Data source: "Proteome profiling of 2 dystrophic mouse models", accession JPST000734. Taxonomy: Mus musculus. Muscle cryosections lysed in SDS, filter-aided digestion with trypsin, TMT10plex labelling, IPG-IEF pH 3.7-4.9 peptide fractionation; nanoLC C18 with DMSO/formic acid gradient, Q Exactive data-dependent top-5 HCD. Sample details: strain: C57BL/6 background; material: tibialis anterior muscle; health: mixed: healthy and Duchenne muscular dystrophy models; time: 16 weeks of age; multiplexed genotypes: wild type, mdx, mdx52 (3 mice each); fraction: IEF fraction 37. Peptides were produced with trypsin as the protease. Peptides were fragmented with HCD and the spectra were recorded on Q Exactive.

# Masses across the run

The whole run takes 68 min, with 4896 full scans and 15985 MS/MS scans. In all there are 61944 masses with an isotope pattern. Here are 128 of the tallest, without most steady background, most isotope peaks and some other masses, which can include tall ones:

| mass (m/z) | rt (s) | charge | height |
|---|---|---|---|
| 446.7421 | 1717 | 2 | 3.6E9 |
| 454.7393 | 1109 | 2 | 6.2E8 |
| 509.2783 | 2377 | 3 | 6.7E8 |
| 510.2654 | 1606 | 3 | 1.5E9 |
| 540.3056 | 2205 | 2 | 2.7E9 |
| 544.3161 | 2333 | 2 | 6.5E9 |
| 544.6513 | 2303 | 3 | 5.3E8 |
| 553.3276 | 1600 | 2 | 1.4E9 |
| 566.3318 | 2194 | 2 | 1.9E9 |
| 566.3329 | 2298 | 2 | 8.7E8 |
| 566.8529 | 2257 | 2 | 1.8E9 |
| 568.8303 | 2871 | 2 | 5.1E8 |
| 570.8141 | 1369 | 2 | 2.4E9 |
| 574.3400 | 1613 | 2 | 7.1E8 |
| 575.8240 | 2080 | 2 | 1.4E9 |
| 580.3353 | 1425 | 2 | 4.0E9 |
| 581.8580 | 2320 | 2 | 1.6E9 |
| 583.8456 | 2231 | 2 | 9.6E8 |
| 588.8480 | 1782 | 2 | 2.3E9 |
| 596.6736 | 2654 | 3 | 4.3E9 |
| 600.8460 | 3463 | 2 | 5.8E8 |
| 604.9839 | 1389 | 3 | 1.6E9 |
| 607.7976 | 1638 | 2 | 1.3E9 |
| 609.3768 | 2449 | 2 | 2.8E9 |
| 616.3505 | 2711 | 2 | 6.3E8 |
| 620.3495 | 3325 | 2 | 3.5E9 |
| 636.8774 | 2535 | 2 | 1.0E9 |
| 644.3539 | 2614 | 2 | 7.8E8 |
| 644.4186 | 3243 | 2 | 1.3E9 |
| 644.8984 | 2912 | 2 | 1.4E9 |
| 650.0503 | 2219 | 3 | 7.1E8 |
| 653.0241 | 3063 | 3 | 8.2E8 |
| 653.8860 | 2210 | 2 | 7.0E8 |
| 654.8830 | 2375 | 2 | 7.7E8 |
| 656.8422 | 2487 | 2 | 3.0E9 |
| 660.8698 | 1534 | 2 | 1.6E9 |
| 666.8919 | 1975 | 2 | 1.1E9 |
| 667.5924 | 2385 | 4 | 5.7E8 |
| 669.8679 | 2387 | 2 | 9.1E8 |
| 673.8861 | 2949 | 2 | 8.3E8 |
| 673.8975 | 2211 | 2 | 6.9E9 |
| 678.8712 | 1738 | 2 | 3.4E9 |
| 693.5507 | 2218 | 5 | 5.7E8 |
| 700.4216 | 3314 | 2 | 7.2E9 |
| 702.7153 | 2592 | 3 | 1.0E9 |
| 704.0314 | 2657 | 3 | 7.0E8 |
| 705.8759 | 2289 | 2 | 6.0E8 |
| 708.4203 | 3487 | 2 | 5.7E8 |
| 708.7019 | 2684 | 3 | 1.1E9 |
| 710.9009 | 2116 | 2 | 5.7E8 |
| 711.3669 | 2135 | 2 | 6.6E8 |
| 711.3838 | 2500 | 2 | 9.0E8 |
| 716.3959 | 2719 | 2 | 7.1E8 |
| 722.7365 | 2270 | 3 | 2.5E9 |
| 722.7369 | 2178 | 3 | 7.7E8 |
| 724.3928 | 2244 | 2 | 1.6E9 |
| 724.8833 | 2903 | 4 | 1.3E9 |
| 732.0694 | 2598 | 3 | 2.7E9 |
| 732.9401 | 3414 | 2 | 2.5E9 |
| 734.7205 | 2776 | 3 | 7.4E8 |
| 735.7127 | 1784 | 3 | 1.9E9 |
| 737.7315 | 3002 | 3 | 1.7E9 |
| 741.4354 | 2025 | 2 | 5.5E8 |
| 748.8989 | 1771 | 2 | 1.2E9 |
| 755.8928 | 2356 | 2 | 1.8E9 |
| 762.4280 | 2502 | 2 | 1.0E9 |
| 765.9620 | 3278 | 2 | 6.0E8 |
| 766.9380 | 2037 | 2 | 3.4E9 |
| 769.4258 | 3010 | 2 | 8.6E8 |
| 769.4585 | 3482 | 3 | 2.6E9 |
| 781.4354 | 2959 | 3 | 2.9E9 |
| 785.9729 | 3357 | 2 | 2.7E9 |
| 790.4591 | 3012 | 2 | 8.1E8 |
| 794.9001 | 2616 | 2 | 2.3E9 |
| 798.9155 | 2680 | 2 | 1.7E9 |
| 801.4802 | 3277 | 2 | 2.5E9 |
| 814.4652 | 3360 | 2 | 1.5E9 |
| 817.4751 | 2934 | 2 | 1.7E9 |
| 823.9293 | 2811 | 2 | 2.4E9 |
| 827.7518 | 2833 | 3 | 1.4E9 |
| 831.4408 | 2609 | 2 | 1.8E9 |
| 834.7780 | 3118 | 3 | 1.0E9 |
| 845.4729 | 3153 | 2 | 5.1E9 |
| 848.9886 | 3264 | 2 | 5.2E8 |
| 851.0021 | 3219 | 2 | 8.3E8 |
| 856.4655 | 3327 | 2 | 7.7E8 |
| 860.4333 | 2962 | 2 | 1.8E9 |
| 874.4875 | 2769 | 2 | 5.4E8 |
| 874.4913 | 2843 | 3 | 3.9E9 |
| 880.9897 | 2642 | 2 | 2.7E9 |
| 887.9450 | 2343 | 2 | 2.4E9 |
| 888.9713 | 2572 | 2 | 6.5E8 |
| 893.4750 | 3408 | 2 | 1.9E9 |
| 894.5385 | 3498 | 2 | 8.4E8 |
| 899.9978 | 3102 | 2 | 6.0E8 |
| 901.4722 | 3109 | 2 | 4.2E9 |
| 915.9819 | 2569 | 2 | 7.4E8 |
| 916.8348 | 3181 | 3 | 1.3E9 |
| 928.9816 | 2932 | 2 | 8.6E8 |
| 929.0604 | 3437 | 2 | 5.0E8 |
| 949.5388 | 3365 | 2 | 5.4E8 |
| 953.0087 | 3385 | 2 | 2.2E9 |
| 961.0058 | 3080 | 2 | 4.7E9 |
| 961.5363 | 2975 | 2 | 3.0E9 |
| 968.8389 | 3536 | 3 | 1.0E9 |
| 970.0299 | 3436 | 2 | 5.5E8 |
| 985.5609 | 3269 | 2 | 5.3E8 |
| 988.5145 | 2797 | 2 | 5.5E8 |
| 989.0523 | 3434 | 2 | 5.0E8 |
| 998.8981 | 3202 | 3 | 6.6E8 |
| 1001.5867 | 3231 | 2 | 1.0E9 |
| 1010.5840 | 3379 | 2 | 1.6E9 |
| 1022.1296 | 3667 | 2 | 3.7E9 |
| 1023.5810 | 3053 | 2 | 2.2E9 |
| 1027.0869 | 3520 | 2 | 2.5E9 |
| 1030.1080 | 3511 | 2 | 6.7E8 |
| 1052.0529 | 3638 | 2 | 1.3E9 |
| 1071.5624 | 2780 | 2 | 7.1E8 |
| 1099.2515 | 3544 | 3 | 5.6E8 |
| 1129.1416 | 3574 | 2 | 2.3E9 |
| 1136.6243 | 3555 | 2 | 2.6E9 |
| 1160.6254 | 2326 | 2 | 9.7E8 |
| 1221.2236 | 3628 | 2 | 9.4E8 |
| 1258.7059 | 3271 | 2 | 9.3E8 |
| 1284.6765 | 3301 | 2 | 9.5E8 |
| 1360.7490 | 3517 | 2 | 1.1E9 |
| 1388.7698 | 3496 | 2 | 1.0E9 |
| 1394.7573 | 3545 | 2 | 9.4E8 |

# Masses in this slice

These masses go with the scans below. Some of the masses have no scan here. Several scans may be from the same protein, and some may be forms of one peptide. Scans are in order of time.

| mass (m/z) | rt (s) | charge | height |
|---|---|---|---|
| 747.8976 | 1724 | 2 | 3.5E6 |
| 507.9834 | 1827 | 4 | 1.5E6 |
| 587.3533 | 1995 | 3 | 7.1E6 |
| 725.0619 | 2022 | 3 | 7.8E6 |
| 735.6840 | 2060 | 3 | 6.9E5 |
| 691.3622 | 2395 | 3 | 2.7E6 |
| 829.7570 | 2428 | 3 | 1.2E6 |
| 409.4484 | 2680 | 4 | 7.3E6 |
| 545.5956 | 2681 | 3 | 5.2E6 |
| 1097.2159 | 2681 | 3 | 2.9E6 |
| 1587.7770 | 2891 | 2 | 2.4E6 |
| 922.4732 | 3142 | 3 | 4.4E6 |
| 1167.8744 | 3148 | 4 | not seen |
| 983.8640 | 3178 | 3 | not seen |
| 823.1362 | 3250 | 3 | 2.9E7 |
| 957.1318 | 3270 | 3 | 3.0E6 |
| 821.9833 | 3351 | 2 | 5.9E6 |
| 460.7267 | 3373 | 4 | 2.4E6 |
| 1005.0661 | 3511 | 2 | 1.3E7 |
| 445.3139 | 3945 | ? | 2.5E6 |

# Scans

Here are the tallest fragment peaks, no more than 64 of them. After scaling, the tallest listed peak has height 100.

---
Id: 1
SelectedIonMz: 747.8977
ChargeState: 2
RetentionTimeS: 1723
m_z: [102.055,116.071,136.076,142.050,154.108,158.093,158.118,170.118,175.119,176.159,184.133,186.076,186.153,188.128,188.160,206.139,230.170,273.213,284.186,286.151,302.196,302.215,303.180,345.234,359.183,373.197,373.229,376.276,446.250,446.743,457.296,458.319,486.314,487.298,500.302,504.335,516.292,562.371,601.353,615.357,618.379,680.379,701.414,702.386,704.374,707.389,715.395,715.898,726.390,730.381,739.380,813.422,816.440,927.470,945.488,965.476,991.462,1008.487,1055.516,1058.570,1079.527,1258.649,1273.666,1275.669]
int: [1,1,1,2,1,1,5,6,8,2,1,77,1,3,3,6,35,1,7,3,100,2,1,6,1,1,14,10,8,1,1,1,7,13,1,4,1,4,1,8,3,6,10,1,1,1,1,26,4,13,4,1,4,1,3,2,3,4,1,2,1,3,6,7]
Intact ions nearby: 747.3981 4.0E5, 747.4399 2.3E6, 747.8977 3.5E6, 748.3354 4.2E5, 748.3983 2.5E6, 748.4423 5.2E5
Best hit: [+229.1629]-E[+14.0157]LEDM[+15.9949]NQK[+229.1629] [90%]
Source protein: Troponin I, fast skeletal muscle (Tnni2, P13412)
Explained peaks: y_1 at 376.276, y_2 at 504.335, y_3 at 618.379, b_1 at 373.229, b_2 at 486.314, b_3 at 615.357, b_4 at 730.381, b_6 at 991.462, y_3-NH3 at 601.353, y_4-CH4SO at 701.414, y_5-CH4SO at 816.440, y_6-CH4SO at 945.488, y_7-CH4SO at 1058.570, b_5-CH4SO at 813.422, b_7-CH4SO at 1055.516, a_1 at 345.234, a_2 at 458.319, a_4 at 702.386, precursor-CH4SO²⁺ at 715.898, precursor-NH3²⁺ at 739.380, E immonium at 102.055, whole tag at 230.170

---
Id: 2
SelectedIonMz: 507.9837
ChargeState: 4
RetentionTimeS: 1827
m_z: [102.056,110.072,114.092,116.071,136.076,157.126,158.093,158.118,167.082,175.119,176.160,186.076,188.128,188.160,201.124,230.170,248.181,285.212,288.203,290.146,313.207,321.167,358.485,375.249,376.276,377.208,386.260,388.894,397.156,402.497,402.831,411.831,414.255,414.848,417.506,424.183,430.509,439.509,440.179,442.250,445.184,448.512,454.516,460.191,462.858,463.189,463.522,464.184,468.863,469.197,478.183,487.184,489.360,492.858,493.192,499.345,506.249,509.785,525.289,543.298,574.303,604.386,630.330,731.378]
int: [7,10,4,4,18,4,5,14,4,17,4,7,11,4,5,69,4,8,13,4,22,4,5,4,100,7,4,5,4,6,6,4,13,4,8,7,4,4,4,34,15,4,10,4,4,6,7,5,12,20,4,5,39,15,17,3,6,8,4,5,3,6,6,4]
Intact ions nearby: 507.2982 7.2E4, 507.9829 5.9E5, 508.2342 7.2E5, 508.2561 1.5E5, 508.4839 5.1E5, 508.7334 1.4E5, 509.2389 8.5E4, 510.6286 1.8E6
Best hit: no peptide assigned

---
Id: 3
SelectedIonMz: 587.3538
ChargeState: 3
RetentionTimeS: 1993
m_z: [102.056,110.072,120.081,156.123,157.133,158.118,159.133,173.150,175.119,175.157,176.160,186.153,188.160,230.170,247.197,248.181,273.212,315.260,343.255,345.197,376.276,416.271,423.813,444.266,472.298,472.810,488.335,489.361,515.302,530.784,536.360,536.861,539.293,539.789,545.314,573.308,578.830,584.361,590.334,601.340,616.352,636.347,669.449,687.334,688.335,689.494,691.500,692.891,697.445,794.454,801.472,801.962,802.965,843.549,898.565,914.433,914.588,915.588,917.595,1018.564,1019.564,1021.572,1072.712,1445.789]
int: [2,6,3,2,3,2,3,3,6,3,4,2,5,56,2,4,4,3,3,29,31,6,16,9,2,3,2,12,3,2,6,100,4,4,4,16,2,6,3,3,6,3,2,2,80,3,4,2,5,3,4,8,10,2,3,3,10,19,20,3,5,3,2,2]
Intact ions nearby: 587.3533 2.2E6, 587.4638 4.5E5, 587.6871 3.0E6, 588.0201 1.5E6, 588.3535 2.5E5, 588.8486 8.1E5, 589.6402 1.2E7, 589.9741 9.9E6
Best hit: [+229.1629]-DVEDPEK[+229.1629]IK[+229.1629] [99%]
Source protein: Electron transfer flavoprotein regulatory factor 1 (Etfrf1, Q91V16)
Explained peaks: y_1 at 376.276, y_2 at 489.361, y_3²⁺ at 423.813, y_4²⁺ at 488.335, y_5 at 1072.712, y_5²⁺ at 536.861, b_1 at 345.197, b_2 at 444.266, b_3 at 573.308, b_4 at 688.335, b_6 at 914.433, b_7²⁺ at 636.347, b_8²⁺ at 692.891, a_2 at 416.271, a_3 at 545.314, int PEK[+229.1629] at 584.361, int PEK[+229.1629]I at 697.445, E immonium at 102.056, whole tag at 230.170

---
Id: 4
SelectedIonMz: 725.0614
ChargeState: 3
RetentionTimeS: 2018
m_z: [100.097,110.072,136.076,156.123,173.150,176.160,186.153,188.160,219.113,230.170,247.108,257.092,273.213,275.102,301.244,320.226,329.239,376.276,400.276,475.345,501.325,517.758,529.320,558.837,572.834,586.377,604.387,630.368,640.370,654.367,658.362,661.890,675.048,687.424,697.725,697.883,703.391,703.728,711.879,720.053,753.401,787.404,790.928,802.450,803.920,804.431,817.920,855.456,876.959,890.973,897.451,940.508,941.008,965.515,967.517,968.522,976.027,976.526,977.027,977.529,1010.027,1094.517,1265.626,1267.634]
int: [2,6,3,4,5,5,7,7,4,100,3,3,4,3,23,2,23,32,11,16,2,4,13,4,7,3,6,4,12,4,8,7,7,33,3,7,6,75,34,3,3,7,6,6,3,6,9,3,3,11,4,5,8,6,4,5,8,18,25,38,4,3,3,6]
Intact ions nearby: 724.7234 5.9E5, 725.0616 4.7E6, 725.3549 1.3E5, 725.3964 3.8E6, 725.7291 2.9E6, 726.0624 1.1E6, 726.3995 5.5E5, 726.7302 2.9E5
Best hit: [+229.1629]-VAEEEK[+229.1629]YDM[+15.9949]EVK[+229.1629] [99%]
Source protein: Troponin I, fast skeletal muscle (Tnni2, P13412)
Explained peaks: y_1 at 376.276, y_2 at 475.345, y_3 at 604.387, b_1 at 329.239, b_2 at 400.276, b_3 at 529.320, b_4 at 658.362, b_5 at 787.404, b_6²⁺ at 572.834, b_7²⁺ at 654.367, b_8²⁺ at 711.879, y_3-H2O at 586.377, y_4-CH4SO at 687.424, y_5-CH4SO at 802.450, y_6-CH4SO at 965.515, a_1 at 301.244, a_3 at 501.325, a_4 at 630.368, precursor-CH4SO³⁺ at 703.728, Y immonium at 136.076, whole tag at 230.170

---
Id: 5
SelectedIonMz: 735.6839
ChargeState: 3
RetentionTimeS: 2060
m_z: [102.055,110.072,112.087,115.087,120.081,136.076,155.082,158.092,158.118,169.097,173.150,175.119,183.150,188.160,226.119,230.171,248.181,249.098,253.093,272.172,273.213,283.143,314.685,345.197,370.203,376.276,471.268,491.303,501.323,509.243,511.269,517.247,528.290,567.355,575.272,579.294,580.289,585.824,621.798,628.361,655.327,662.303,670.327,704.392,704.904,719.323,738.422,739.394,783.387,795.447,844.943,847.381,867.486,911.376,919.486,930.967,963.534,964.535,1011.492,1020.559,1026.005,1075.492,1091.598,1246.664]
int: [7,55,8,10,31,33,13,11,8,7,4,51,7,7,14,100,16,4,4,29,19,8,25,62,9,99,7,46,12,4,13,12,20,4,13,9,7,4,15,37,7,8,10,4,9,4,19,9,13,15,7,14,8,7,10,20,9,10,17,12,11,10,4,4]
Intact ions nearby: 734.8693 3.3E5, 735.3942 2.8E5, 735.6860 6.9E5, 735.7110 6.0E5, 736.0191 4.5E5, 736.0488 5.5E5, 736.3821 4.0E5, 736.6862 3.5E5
Best hit: [+229.1629]-M[+15.9949]M[+15.9949]DSGQIDFYQHDK[+229.1629] [90%]
Source protein: Glucocorticoid modulatory element-binding protein 1 (Gmeb1, Q9JL60)
Explained peaks: y_1 at 376.276, y_2 at 491.303, y_3 at 628.361, y_3²⁺ at 314.685, y_5 at 919.486, b_6 at 911.376, y_4-NH3 at 739.394, y_4-NH3²⁺ at 370.203, b_3-CH4SO at 575.272, b_4-CH4SO at 662.303, b_5-CH4SO at 719.323, b_6-CH4SO at 847.381, b_8-CH4SO at 1075.492, H immonium at 110.072, F immonium at 120.081, Y immonium at 136.076, whole tag at 230.171

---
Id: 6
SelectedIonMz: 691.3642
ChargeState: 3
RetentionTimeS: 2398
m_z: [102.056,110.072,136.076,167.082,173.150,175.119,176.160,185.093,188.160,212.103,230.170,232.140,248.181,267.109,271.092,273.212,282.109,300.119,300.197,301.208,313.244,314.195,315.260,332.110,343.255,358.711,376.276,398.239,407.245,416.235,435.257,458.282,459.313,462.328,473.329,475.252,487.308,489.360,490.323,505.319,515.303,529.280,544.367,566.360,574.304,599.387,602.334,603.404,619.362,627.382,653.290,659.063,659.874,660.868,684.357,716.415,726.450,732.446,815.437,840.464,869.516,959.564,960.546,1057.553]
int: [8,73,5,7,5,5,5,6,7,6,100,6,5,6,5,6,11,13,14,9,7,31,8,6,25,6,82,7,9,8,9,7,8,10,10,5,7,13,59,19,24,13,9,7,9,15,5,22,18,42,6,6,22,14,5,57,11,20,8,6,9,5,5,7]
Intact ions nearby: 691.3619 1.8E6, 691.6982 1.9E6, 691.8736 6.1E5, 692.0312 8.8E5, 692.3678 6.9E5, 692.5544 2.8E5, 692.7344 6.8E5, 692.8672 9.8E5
Best hit: [+229.1629]-LFHVSEDPSDPNEK[+229.1629] [99%]
Source protein: Glycogen debranching enzyme (Agl, F8VPN4)
Explained peaks: y_1 at 376.276, y_2 at 505.319, y_3 at 619.362, y_4 at 716.415, y_4²⁺ at 358.711, b_1 at 343.255, b_2 at 490.323, b_3 at 627.382, b_3²⁺ at 314.195, b_4 at 726.450, b_5²⁺ at 407.245, b_7 at 1057.553, b_7²⁺ at 529.280, y_2-H2O at 487.308, y_3-NH3 at 602.334, b_5-H2O²⁺ at 398.239, a_1 at 315.260, a_2 at 462.328, a_3 at 599.387, int PS-H2O at 167.082, int PS at 185.093, int PN at 212.103, int DPS-H2O at 282.109, int DPS at 300.119, int SED at 332.110, E immonium at 102.056, H immonium at 110.072, whole tag at 230.170

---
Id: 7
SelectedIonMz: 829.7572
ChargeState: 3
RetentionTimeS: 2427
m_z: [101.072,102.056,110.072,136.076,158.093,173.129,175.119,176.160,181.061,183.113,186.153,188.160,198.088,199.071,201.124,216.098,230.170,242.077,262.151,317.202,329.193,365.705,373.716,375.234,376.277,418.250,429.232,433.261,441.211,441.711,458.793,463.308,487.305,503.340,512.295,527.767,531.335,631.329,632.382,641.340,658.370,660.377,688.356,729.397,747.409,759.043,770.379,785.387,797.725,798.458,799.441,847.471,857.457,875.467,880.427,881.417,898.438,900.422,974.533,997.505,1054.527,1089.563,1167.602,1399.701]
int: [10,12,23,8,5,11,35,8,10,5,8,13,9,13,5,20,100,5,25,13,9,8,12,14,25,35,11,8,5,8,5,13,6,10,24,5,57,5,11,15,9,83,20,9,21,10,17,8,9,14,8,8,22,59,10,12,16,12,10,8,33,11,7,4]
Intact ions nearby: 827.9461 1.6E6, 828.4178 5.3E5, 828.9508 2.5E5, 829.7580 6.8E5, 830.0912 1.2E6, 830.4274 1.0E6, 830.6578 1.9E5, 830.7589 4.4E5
Best hit: [+229.1629]-STLESQVDGSSLGVQEEHLSR [99%]
Source protein: Centrosome-associated protein 350 (Cep350, E9Q309)
Explained peaks: y_1 at 175.119, y_2 at 262.151, y_3 at 375.234, y_4 at 512.295, y_5 at 641.340, y_6 at 770.379, y_7 at 898.438, y_8 at 997.505, y_9 at 1054.527, y_9²⁺ at 527.767, y_10 at 1167.602, b_1 at 317.202, b_2 at 418.250, b_3 at 531.335, b_4 at 660.377, b_5 at 747.409, b_6 at 875.467, b_7 at 974.533, b_8 at 1089.563, y_1-NH3 at 158.093, y_7-H2O at 880.427, y_7-NH3 at 881.417, y_7-NH3²⁺ at 441.211, b_5-H2O at 729.397, b_6-H2O at 857.457, a_3 at 503.340, a_4 at 632.382, a_6 at 847.471, int SL-CO at 173.129, int SL-H2O at 183.113, int SQ-H2O at 198.088, int SL at 201.124, int SQ at 216.098, Q immonium at 101.072, E immonium at 102.056, H immonium at 110.072, whole tag at 230.170

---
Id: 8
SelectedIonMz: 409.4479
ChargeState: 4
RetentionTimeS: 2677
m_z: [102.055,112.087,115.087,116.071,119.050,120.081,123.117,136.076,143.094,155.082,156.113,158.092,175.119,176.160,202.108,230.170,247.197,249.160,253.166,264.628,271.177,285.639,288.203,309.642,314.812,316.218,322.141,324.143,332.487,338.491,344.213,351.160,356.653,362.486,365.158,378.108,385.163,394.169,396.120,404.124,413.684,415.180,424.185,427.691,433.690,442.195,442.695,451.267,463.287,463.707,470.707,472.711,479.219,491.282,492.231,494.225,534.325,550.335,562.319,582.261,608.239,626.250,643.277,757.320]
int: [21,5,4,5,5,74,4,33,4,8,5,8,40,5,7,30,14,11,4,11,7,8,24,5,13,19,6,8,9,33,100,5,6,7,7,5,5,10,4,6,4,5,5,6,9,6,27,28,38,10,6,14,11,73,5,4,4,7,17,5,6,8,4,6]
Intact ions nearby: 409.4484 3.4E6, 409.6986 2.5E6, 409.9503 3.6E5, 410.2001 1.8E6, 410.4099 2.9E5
Best hit: [+229.1629]-NFAEPGSDVYLR + a calcium ion in place of two protons (+37.947 Da) (site open) [90%]
Source protein: Glycogen debranching enzyme (Agl, F8VPN4)
Explained peaks: y_1 at 175.119, y_2 at 288.203, y_3 at 451.267, y_4 at 550.335, y_7²⁺ at 424.185, y_8²⁺ at 472.711, b_1 at 344.213, b_2 at 491.282, b_3 at 562.319, y_1-NH3 at 158.092, y_2-NH3 at 271.177, y_7-H2O²⁺ at 415.180, y_8-H2O²⁺ at 463.707, a_1 at 316.218, a_2 at 463.287, a_3 at 534.325, int PG at 155.082, E immonium at 102.055, R-NH3 immonium at 112.087, F immonium at 120.081, Y immonium at 136.076, whole tag at 230.170

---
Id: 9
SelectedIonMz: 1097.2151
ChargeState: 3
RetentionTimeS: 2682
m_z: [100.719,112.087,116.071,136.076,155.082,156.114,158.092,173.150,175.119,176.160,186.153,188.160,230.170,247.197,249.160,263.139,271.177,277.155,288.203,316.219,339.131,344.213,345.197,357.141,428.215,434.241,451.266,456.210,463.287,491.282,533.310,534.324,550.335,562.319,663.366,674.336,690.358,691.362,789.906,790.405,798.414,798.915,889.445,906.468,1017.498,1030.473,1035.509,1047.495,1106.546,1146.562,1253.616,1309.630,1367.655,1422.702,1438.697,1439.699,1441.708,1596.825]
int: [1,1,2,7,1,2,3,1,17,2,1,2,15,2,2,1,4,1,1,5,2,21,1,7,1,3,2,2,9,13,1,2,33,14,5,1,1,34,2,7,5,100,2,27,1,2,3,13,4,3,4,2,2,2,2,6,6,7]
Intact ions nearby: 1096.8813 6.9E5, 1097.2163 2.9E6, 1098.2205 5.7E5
Relative to scan 8, the neutral mass is about 1654.86 Da heavier. The peaks in common include scan 8's y_1, y_2, y_3 and y_4.
Best hit: [+229.1629]-LMAHNGWVMGDDPLRNFAEPGSDVYLR [90%]
Source protein: Glycogen debranching enzyme (Agl, F8VPN4)
Explained peaks: y_1 at 175.119, y_2 at 288.203, y_3 at 451.266, y_4 at 550.335, y_8 at 906.468, y_9 at 1035.509, y_10 at 1106.546, y_11 at 1253.616, y_12 at 1367.655, y_1-NH3 at 158.092, y_2-NH3 at 271.177, y_3-NH3 at 434.241, y_4-NH3 at 533.310, y_8-NH3 at 889.445, y_9-H2O at 1017.498, b_10-NH3 at 1309.630, int PGSD at 357.141, int PGSDV at 456.210, R-NH3 immonium at 112.087, Y immonium at 136.076, whole tag at 230.170

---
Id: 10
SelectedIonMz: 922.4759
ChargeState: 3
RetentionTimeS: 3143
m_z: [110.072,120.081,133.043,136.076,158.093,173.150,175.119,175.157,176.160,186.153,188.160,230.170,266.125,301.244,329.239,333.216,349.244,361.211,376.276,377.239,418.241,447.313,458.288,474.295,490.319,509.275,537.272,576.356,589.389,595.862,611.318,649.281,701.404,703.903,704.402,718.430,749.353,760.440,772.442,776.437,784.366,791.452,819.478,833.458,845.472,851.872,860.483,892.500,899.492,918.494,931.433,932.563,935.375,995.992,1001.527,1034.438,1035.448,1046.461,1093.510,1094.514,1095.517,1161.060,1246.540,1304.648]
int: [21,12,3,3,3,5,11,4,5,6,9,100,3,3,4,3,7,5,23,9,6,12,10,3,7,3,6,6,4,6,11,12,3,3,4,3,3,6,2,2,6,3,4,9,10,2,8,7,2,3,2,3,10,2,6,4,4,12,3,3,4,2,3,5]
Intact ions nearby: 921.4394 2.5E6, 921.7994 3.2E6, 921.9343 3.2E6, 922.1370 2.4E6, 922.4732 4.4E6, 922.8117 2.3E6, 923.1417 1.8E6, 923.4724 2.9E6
Best hit: [+229.1629]-FC[+57.0215]GW[+3.9949]FDAELSEK[+229.1629]GAEEAK[+229.1629] [90%]
Source protein: Phosphoglycerate mutase 2 (Pgam2, O70250)
Explained peaks: y_1 at 376.276, y_2 at 447.313, y_3 at 576.356, y_5 at 776.437, y_6 at 833.458, y_7²⁺ at 595.862, y_9²⁺ at 703.903, y_10²⁺ at 760.440, y_12²⁺ at 860.483, b_1 at 377.239, b_2 at 537.272, b_4 at 784.366, b_5 at 931.433, b_6 at 1046.461, b_8 at 1246.540, a_1 at 349.244, a_2 at 509.275, F immonium at 120.081, C(cam) immonium at 133.043, whole tag at 230.170, y_9²⁺ iso1 at 704.402

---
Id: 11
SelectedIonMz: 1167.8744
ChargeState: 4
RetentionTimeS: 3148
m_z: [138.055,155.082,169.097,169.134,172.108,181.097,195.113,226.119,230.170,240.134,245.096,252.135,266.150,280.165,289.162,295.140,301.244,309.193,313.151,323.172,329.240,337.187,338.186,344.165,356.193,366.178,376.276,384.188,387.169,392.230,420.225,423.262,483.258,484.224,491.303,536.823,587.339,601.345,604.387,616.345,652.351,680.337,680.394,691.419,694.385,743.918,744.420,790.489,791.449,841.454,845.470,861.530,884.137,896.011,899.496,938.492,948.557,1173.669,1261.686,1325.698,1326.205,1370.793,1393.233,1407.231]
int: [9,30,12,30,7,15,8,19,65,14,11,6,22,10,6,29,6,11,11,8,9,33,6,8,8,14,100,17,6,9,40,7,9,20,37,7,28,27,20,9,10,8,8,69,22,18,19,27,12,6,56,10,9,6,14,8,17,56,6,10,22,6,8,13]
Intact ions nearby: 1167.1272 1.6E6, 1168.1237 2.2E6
Best hit: [+229.1629]-EK[+229.1629]EVQEWVFSEGEK[+229.1629]QEYPPAAM[+15.9949]PVPGASAVSLDK[+229.1629] isolated at M+3 [55%]; alternatively [+229.1629]-EK[+229.1629]EVQEWVFSEGEK[+229.1629]QEYP[+15.9949]PAAMPVPGASAVSLDK[+229.1629] isolated at M+3 [10%]; alternatively [+229.1629]-EK[+229.1629]EVQEWVFSEGEK[+229.1629]QEYPP[+15.9949]AAMPVPGASAVSLDK[+229.1629] isolated at M+3 [10%]; alternatively [+229.1629]-EK[+229.1629]EVQEWVFSEGEK[+229.1629]QEYPPAAMP[+15.9949]VPGASAVSLDK[+229.1629] isolated at M+3 [10%]
These differ only in where the modification sits.
Source protein: Cardiomyopathy-associated protein 5 (Cmya5, E9QLJ0)
Explained peaks for the first candidate: y_1 at 376.276, y_2 at 491.303, y_3 at 604.387, y_4 at 691.419, y_5 at 790.489, y_6 at 861.530, y_7 at 948.557, y_10 at 1173.669, y_10²⁺ at 587.339, b_3²⁺ at 423.262, b_5²⁺ at 536.823, b_6²⁺ at 601.345, b_7²⁺ at 694.385, b_8²⁺ at 743.918, b_16²⁺ at 1325.698, b_16³⁺ at 884.137, b_17²⁺ at 1407.231, b_17³⁺ at 938.492, int PG at 155.082, int PA at 169.097, int PP at 195.113, int PGA at 226.119, int PAA at 240.134, int M[+15.9949]P at 245.096, int PPA at 266.150, int PGAS at 313.151, int PPAA at 337.187, int M[+15.9949]PV at 344.165, int PGASA at 384.188, int PAAM[+15.9949] at 387.169, int PGASAV at 483.258, int PPAAM[+15.9949] at 484.224, whole tag at 230.170, b_8²⁺ iso1 at 744.420, b_16²⁺ iso1 at 1326.205

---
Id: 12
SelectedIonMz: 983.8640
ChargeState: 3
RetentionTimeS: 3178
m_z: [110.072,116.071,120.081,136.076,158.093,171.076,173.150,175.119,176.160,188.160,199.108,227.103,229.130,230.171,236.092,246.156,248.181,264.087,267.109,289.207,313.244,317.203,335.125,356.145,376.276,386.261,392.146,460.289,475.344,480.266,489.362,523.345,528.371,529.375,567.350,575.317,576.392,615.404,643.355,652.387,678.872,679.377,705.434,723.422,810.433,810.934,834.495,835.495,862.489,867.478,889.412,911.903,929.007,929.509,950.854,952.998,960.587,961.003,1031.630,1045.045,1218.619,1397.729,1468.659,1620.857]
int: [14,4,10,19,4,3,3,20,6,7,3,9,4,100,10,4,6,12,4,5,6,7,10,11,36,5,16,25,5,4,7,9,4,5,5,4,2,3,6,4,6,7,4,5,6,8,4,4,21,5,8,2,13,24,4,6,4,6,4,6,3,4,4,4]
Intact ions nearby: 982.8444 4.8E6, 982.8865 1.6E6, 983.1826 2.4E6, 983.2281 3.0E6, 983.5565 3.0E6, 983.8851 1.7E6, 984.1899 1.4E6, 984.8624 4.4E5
Best hit: [+229.1629]-YAGLK[+100.0160]PEELPTC[+57.0215]ESLK[+229.1629]DTIAR [35%]
Source protein: Phosphoglycerate mutase 2 (Pgam2, O70250), if the peptide is right
Explained peaks: y_1 at 175.119, y_2 at 246.156, y_4 at 460.289, y_5 at 575.317, y_12²⁺ at 810.433, b_5 at 862.489, y_1-NH3 at 158.093, y_2-NH3 at 229.130, a_5 at 834.495, Y immonium at 136.076, whole tag at 230.171, y_12²⁺ iso1 at 810.934

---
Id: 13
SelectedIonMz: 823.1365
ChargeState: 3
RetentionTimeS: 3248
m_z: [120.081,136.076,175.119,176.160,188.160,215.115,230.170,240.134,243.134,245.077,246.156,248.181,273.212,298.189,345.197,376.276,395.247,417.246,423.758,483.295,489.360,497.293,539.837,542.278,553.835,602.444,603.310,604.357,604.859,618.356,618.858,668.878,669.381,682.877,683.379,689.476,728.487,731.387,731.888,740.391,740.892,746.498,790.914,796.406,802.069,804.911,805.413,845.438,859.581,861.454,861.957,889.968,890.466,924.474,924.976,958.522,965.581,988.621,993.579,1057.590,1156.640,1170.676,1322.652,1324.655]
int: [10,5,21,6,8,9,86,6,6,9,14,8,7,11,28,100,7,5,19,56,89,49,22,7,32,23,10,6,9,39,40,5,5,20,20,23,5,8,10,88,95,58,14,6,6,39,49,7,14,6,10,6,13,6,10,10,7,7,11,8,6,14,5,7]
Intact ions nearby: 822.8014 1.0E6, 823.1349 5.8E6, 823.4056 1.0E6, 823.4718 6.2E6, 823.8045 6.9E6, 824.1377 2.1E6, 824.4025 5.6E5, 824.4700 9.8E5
Best hit: [+229.1629]-DK[+229.1629]SGFIEEDELGSILK[+229.1629] [99%]
Source protein: Parvalbumin alpha (Pvalb, P32848)
Explained peaks: y_1 at 376.276, y_2 at 489.360, y_3 at 602.444, y_4 at 689.476, y_5 at 746.498, y_6 at 859.581, y_7 at 988.621, b_1 at 345.197, b_3²⁺ at 395.247, b_4²⁺ at 423.758, b_5 at 993.579, b_5²⁺ at 497.293, b_6²⁺ at 553.835, b_7²⁺ at 618.356, b_8²⁺ at 682.877, b_9²⁺ at 740.391, b_10²⁺ at 804.911, b_11²⁺ at 861.454, b_12²⁺ at 889.968, y_5-H2O at 728.487, b_9-H2O²⁺ at 731.387, b_10-NH3²⁺ at 796.406, b_13-H2O²⁺ at 924.474, b_13-NH3²⁺ at 924.976, a_5 at 965.581, int IE at 243.134, int ED at 245.077, F immonium at 120.081, whole tag at 230.170, b_7²⁺ iso1 at 618.858, b_8²⁺ iso1 at 683.379, b_9-H2O²⁺ iso1 at 731.888, b_9²⁺ iso1 at 740.892, b_10²⁺ iso1 at 805.413, b_11²⁺ iso1 at 861.957

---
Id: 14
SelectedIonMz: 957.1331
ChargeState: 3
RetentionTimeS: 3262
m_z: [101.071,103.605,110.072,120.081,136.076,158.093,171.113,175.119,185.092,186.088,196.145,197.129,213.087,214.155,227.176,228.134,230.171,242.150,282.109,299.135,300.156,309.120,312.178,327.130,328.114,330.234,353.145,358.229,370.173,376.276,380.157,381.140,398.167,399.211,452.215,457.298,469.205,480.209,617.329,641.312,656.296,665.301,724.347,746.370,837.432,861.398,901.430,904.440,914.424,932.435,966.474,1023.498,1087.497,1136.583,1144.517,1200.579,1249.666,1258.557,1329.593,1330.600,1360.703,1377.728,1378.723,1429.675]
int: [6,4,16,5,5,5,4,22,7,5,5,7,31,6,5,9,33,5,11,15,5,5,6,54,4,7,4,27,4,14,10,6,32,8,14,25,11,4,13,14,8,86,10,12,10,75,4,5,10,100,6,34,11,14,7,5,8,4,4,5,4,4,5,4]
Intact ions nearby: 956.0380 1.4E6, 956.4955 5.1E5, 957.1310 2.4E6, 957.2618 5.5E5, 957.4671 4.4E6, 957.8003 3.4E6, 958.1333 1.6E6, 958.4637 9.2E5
Best hit: [+229.1629]-QVC[+57.0215]EDAPDNAVQLLGELM[+15.9949]NQSHR [99%]
Source protein: N-acetylgalactosamine kinase (Galk2, Q68FH4)
Explained peaks: y_1 at 175.119, y_2 at 312.178, y_3 at 399.211, y_5 at 641.312, y_7 at 901.430, y_9 at 1087.497, y_10 at 1200.579, b_1 at 358.229, b_2 at 457.298, b_3 at 617.329, b_4 at 746.370, b_5 at 861.398, b_6 at 932.435, b_8 at 1144.517, b_9 at 1258.557, b_10 at 1329.593, y_1-NH3 at 158.093, y_6-CH4SO at 724.347, y_7-CH4SO at 837.432, y_8-CH4SO at 966.474, y_9-CH4SO at 1023.498, y_10-CH4SO at 1136.583, y_11-CH4SO at 1249.666, y_12-CH4SO at 1377.728, b_6-H2O at 914.424, a_1 at 330.234, a_6 at 904.440, int AV at 171.113, int PD-CO at 185.092, int NA at 186.088, int PD at 213.087, int QL-CO at 214.155, int LL at 227.176, int VQ at 228.134, int QL at 242.150, int LGE at 300.156, int PDN at 327.130, int APDN at 398.167, Q immonium at 101.071, H immonium at 110.072, whole tag at 230.171, b_10 iso1 at 1330.600, y_12-CH4SO iso1 at 1378.723

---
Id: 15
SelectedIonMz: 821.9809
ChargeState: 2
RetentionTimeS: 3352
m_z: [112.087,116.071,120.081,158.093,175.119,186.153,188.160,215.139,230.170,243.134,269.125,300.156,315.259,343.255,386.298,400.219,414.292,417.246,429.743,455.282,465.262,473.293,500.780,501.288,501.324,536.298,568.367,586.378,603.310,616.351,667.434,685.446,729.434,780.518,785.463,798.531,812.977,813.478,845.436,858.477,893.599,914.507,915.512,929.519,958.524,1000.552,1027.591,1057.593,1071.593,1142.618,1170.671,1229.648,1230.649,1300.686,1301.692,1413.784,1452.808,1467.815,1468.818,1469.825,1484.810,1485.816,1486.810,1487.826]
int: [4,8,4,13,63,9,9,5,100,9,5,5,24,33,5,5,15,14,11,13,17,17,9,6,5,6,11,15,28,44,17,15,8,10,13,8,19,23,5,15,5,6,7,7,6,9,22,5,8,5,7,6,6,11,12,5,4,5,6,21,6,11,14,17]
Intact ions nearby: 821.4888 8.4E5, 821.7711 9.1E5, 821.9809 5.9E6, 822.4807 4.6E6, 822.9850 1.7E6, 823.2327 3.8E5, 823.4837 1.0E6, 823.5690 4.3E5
Best hit: none found

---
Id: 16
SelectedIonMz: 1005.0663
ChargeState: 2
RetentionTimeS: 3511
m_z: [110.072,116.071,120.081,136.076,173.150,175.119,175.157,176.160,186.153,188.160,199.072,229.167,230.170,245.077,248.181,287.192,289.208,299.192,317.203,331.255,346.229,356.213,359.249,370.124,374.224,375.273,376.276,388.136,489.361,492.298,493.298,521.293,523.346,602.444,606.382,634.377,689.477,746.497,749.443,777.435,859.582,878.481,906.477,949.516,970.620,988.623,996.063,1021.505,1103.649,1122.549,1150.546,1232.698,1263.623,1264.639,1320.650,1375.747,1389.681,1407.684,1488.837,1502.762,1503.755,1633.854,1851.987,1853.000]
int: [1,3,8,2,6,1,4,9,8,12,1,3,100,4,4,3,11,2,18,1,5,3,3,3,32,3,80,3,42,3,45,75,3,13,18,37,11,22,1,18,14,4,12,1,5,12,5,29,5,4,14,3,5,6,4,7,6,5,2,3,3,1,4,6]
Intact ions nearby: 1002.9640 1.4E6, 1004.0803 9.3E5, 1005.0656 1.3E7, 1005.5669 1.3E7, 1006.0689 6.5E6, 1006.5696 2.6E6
Against scan 13, the neutral mass is about 458.27 Da lighter. Recurring here: that scan's y_1, y_2, y_3, y_4, y_5, y_6 and y_7.
Best hit: [+229.1629]-SGFIE[+14.0157]EDELGSILK[+229.1629] [90%]
Source protein: Parvalbumin alpha (Pvalb, P32848)
Explained peaks: y_1 at 376.276, y_2 at 489.361, y_3 at 602.444, y_4 at 689.477, y_5 at 746.497, y_6 at 859.582, y_7 at 988.623, y_8 at 1103.649, y_9 at 1232.698, y_10 at 1375.747, y_11 at 1488.837, b_1 at 317.203, b_2 at 374.224, b_3 at 521.293, b_4 at 634.377, b_5 at 777.435, b_6 at 906.477, b_7 at 1021.505, b_8 at 1150.546, b_9 at 1263.623, b_10 at 1320.650, b_11 at 1407.684, b_13 at 1633.854, y_1-NH3 at 359.249, y_7-H2O at 970.620, b_2-H2O at 356.213, b_11-H2O at 1389.681, b_12-H2O at 1502.762, a_1 at 289.208, a_2 at 346.229, a_3 at 493.298, a_4 at 606.382, a_5 at 749.443, a_6 at 878.481, a_8 at 1122.549, precursor-H2O²⁺ at 996.063, int ED at 245.077, int E[+14.0157]ED-H2O at 370.124, int E[+14.0157]ED at 388.136, F immonium at 120.081, whole tag at 230.170, b_12-H2O iso1 at 1503.755

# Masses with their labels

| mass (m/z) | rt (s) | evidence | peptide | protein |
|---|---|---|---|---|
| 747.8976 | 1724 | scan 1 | [+229.1629]-E[+14.0157]LEDM[+15.9949]NQK[+229.1629] | Tnni2 |
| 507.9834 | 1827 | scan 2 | unknown | - |
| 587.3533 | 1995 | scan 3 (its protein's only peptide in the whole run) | [+229.1629]-DVEDPEK[+229.1629]IK[+229.1629] | Etfrf1 (rests on one peptide) |
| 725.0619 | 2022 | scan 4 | [+229.1629]-VAEEEK[+229.1629]YDM[+15.9949]EVK[+229.1629] | Tnni2 |
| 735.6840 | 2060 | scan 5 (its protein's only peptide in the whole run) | [+229.1629]-M[+15.9949]M[+15.9949]DSGQIDFYQHDK[+229.1629] | Gmeb1 (rests on one peptide) |
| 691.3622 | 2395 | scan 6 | [+229.1629]-LFHVSEDPSDPNEK[+229.1629] | Agl |
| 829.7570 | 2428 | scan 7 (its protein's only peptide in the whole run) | [+229.1629]-STLESQVDGSSLGVQEEHLSR | Cep350 (rests on one peptide) |
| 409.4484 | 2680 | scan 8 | [+229.1629]-NFAEPGSDVYLR with a calcium ion in place of two protons (+37.947 Da); the site is not settled | Agl |
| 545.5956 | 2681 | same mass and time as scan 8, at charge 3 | [+229.1629]-NFAEPGSDVYLR + a calcium ion in place of two protons (+37.947 Da) (site open) | Agl |
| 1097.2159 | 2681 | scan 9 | [+229.1629]-LMAHNGWVMGDDPLRNFAEPGSDVYLR | Agl |
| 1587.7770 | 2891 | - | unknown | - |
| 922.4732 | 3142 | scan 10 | [+229.1629]-FC[+57.0215]GW[+3.9949]FDAELSEK[+229.1629]GAEEAK[+229.1629] | Pgam2 |
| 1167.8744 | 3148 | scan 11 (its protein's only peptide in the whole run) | [+229.1629]-EK[+229.1629]EVQEWVFSEGEK[+229.1629]QEYPPAAM[+15.9949]PVPGASAVSLDK[+229.1629] isolated at M+3 (site uncertain) | Cmya5 (rests on one peptide) |
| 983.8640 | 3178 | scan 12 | [+229.1629]-YAGLK[+100.0160]PEELPTC[+57.0215]ESLK[+229.1629]DTIAR (only a guess) | Pgam2, if the peptide is right |
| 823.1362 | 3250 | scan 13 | [+229.1629]-DK[+229.1629]SGFIEEDELGSILK[+229.1629] | Pvalb |
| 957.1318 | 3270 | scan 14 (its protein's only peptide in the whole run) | [+229.1629]-QVC[+57.0215]EDAPDNAVQLLGELM[+15.9949]NQSHR | Galk2 (rests on one peptide) |
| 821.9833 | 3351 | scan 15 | unknown | - |
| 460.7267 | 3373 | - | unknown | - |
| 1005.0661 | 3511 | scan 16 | [+229.1629]-SGFIE[+14.0157]EDELGSILK[+229.1629] | Pvalb |
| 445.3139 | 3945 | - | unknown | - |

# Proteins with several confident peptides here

- Scans 1 and 4: 2 peptides of Troponin I, fast skeletal muscle (Tnni2, P13412). These scans cover residues 74-85 and 92-99 of its 182 residues.
- Scans 6, 8 and 9: 3 peptides of Glycogen debranching enzyme (Agl, F8VPN4). These scans cover residues 455-481 and 1338-1351 of its 1532 residues.
- Scans 13 and 16: 2 peptides of Parvalbumin alpha (Pvalb, P32848). These scans cover residues 54-69 of its 110 residues.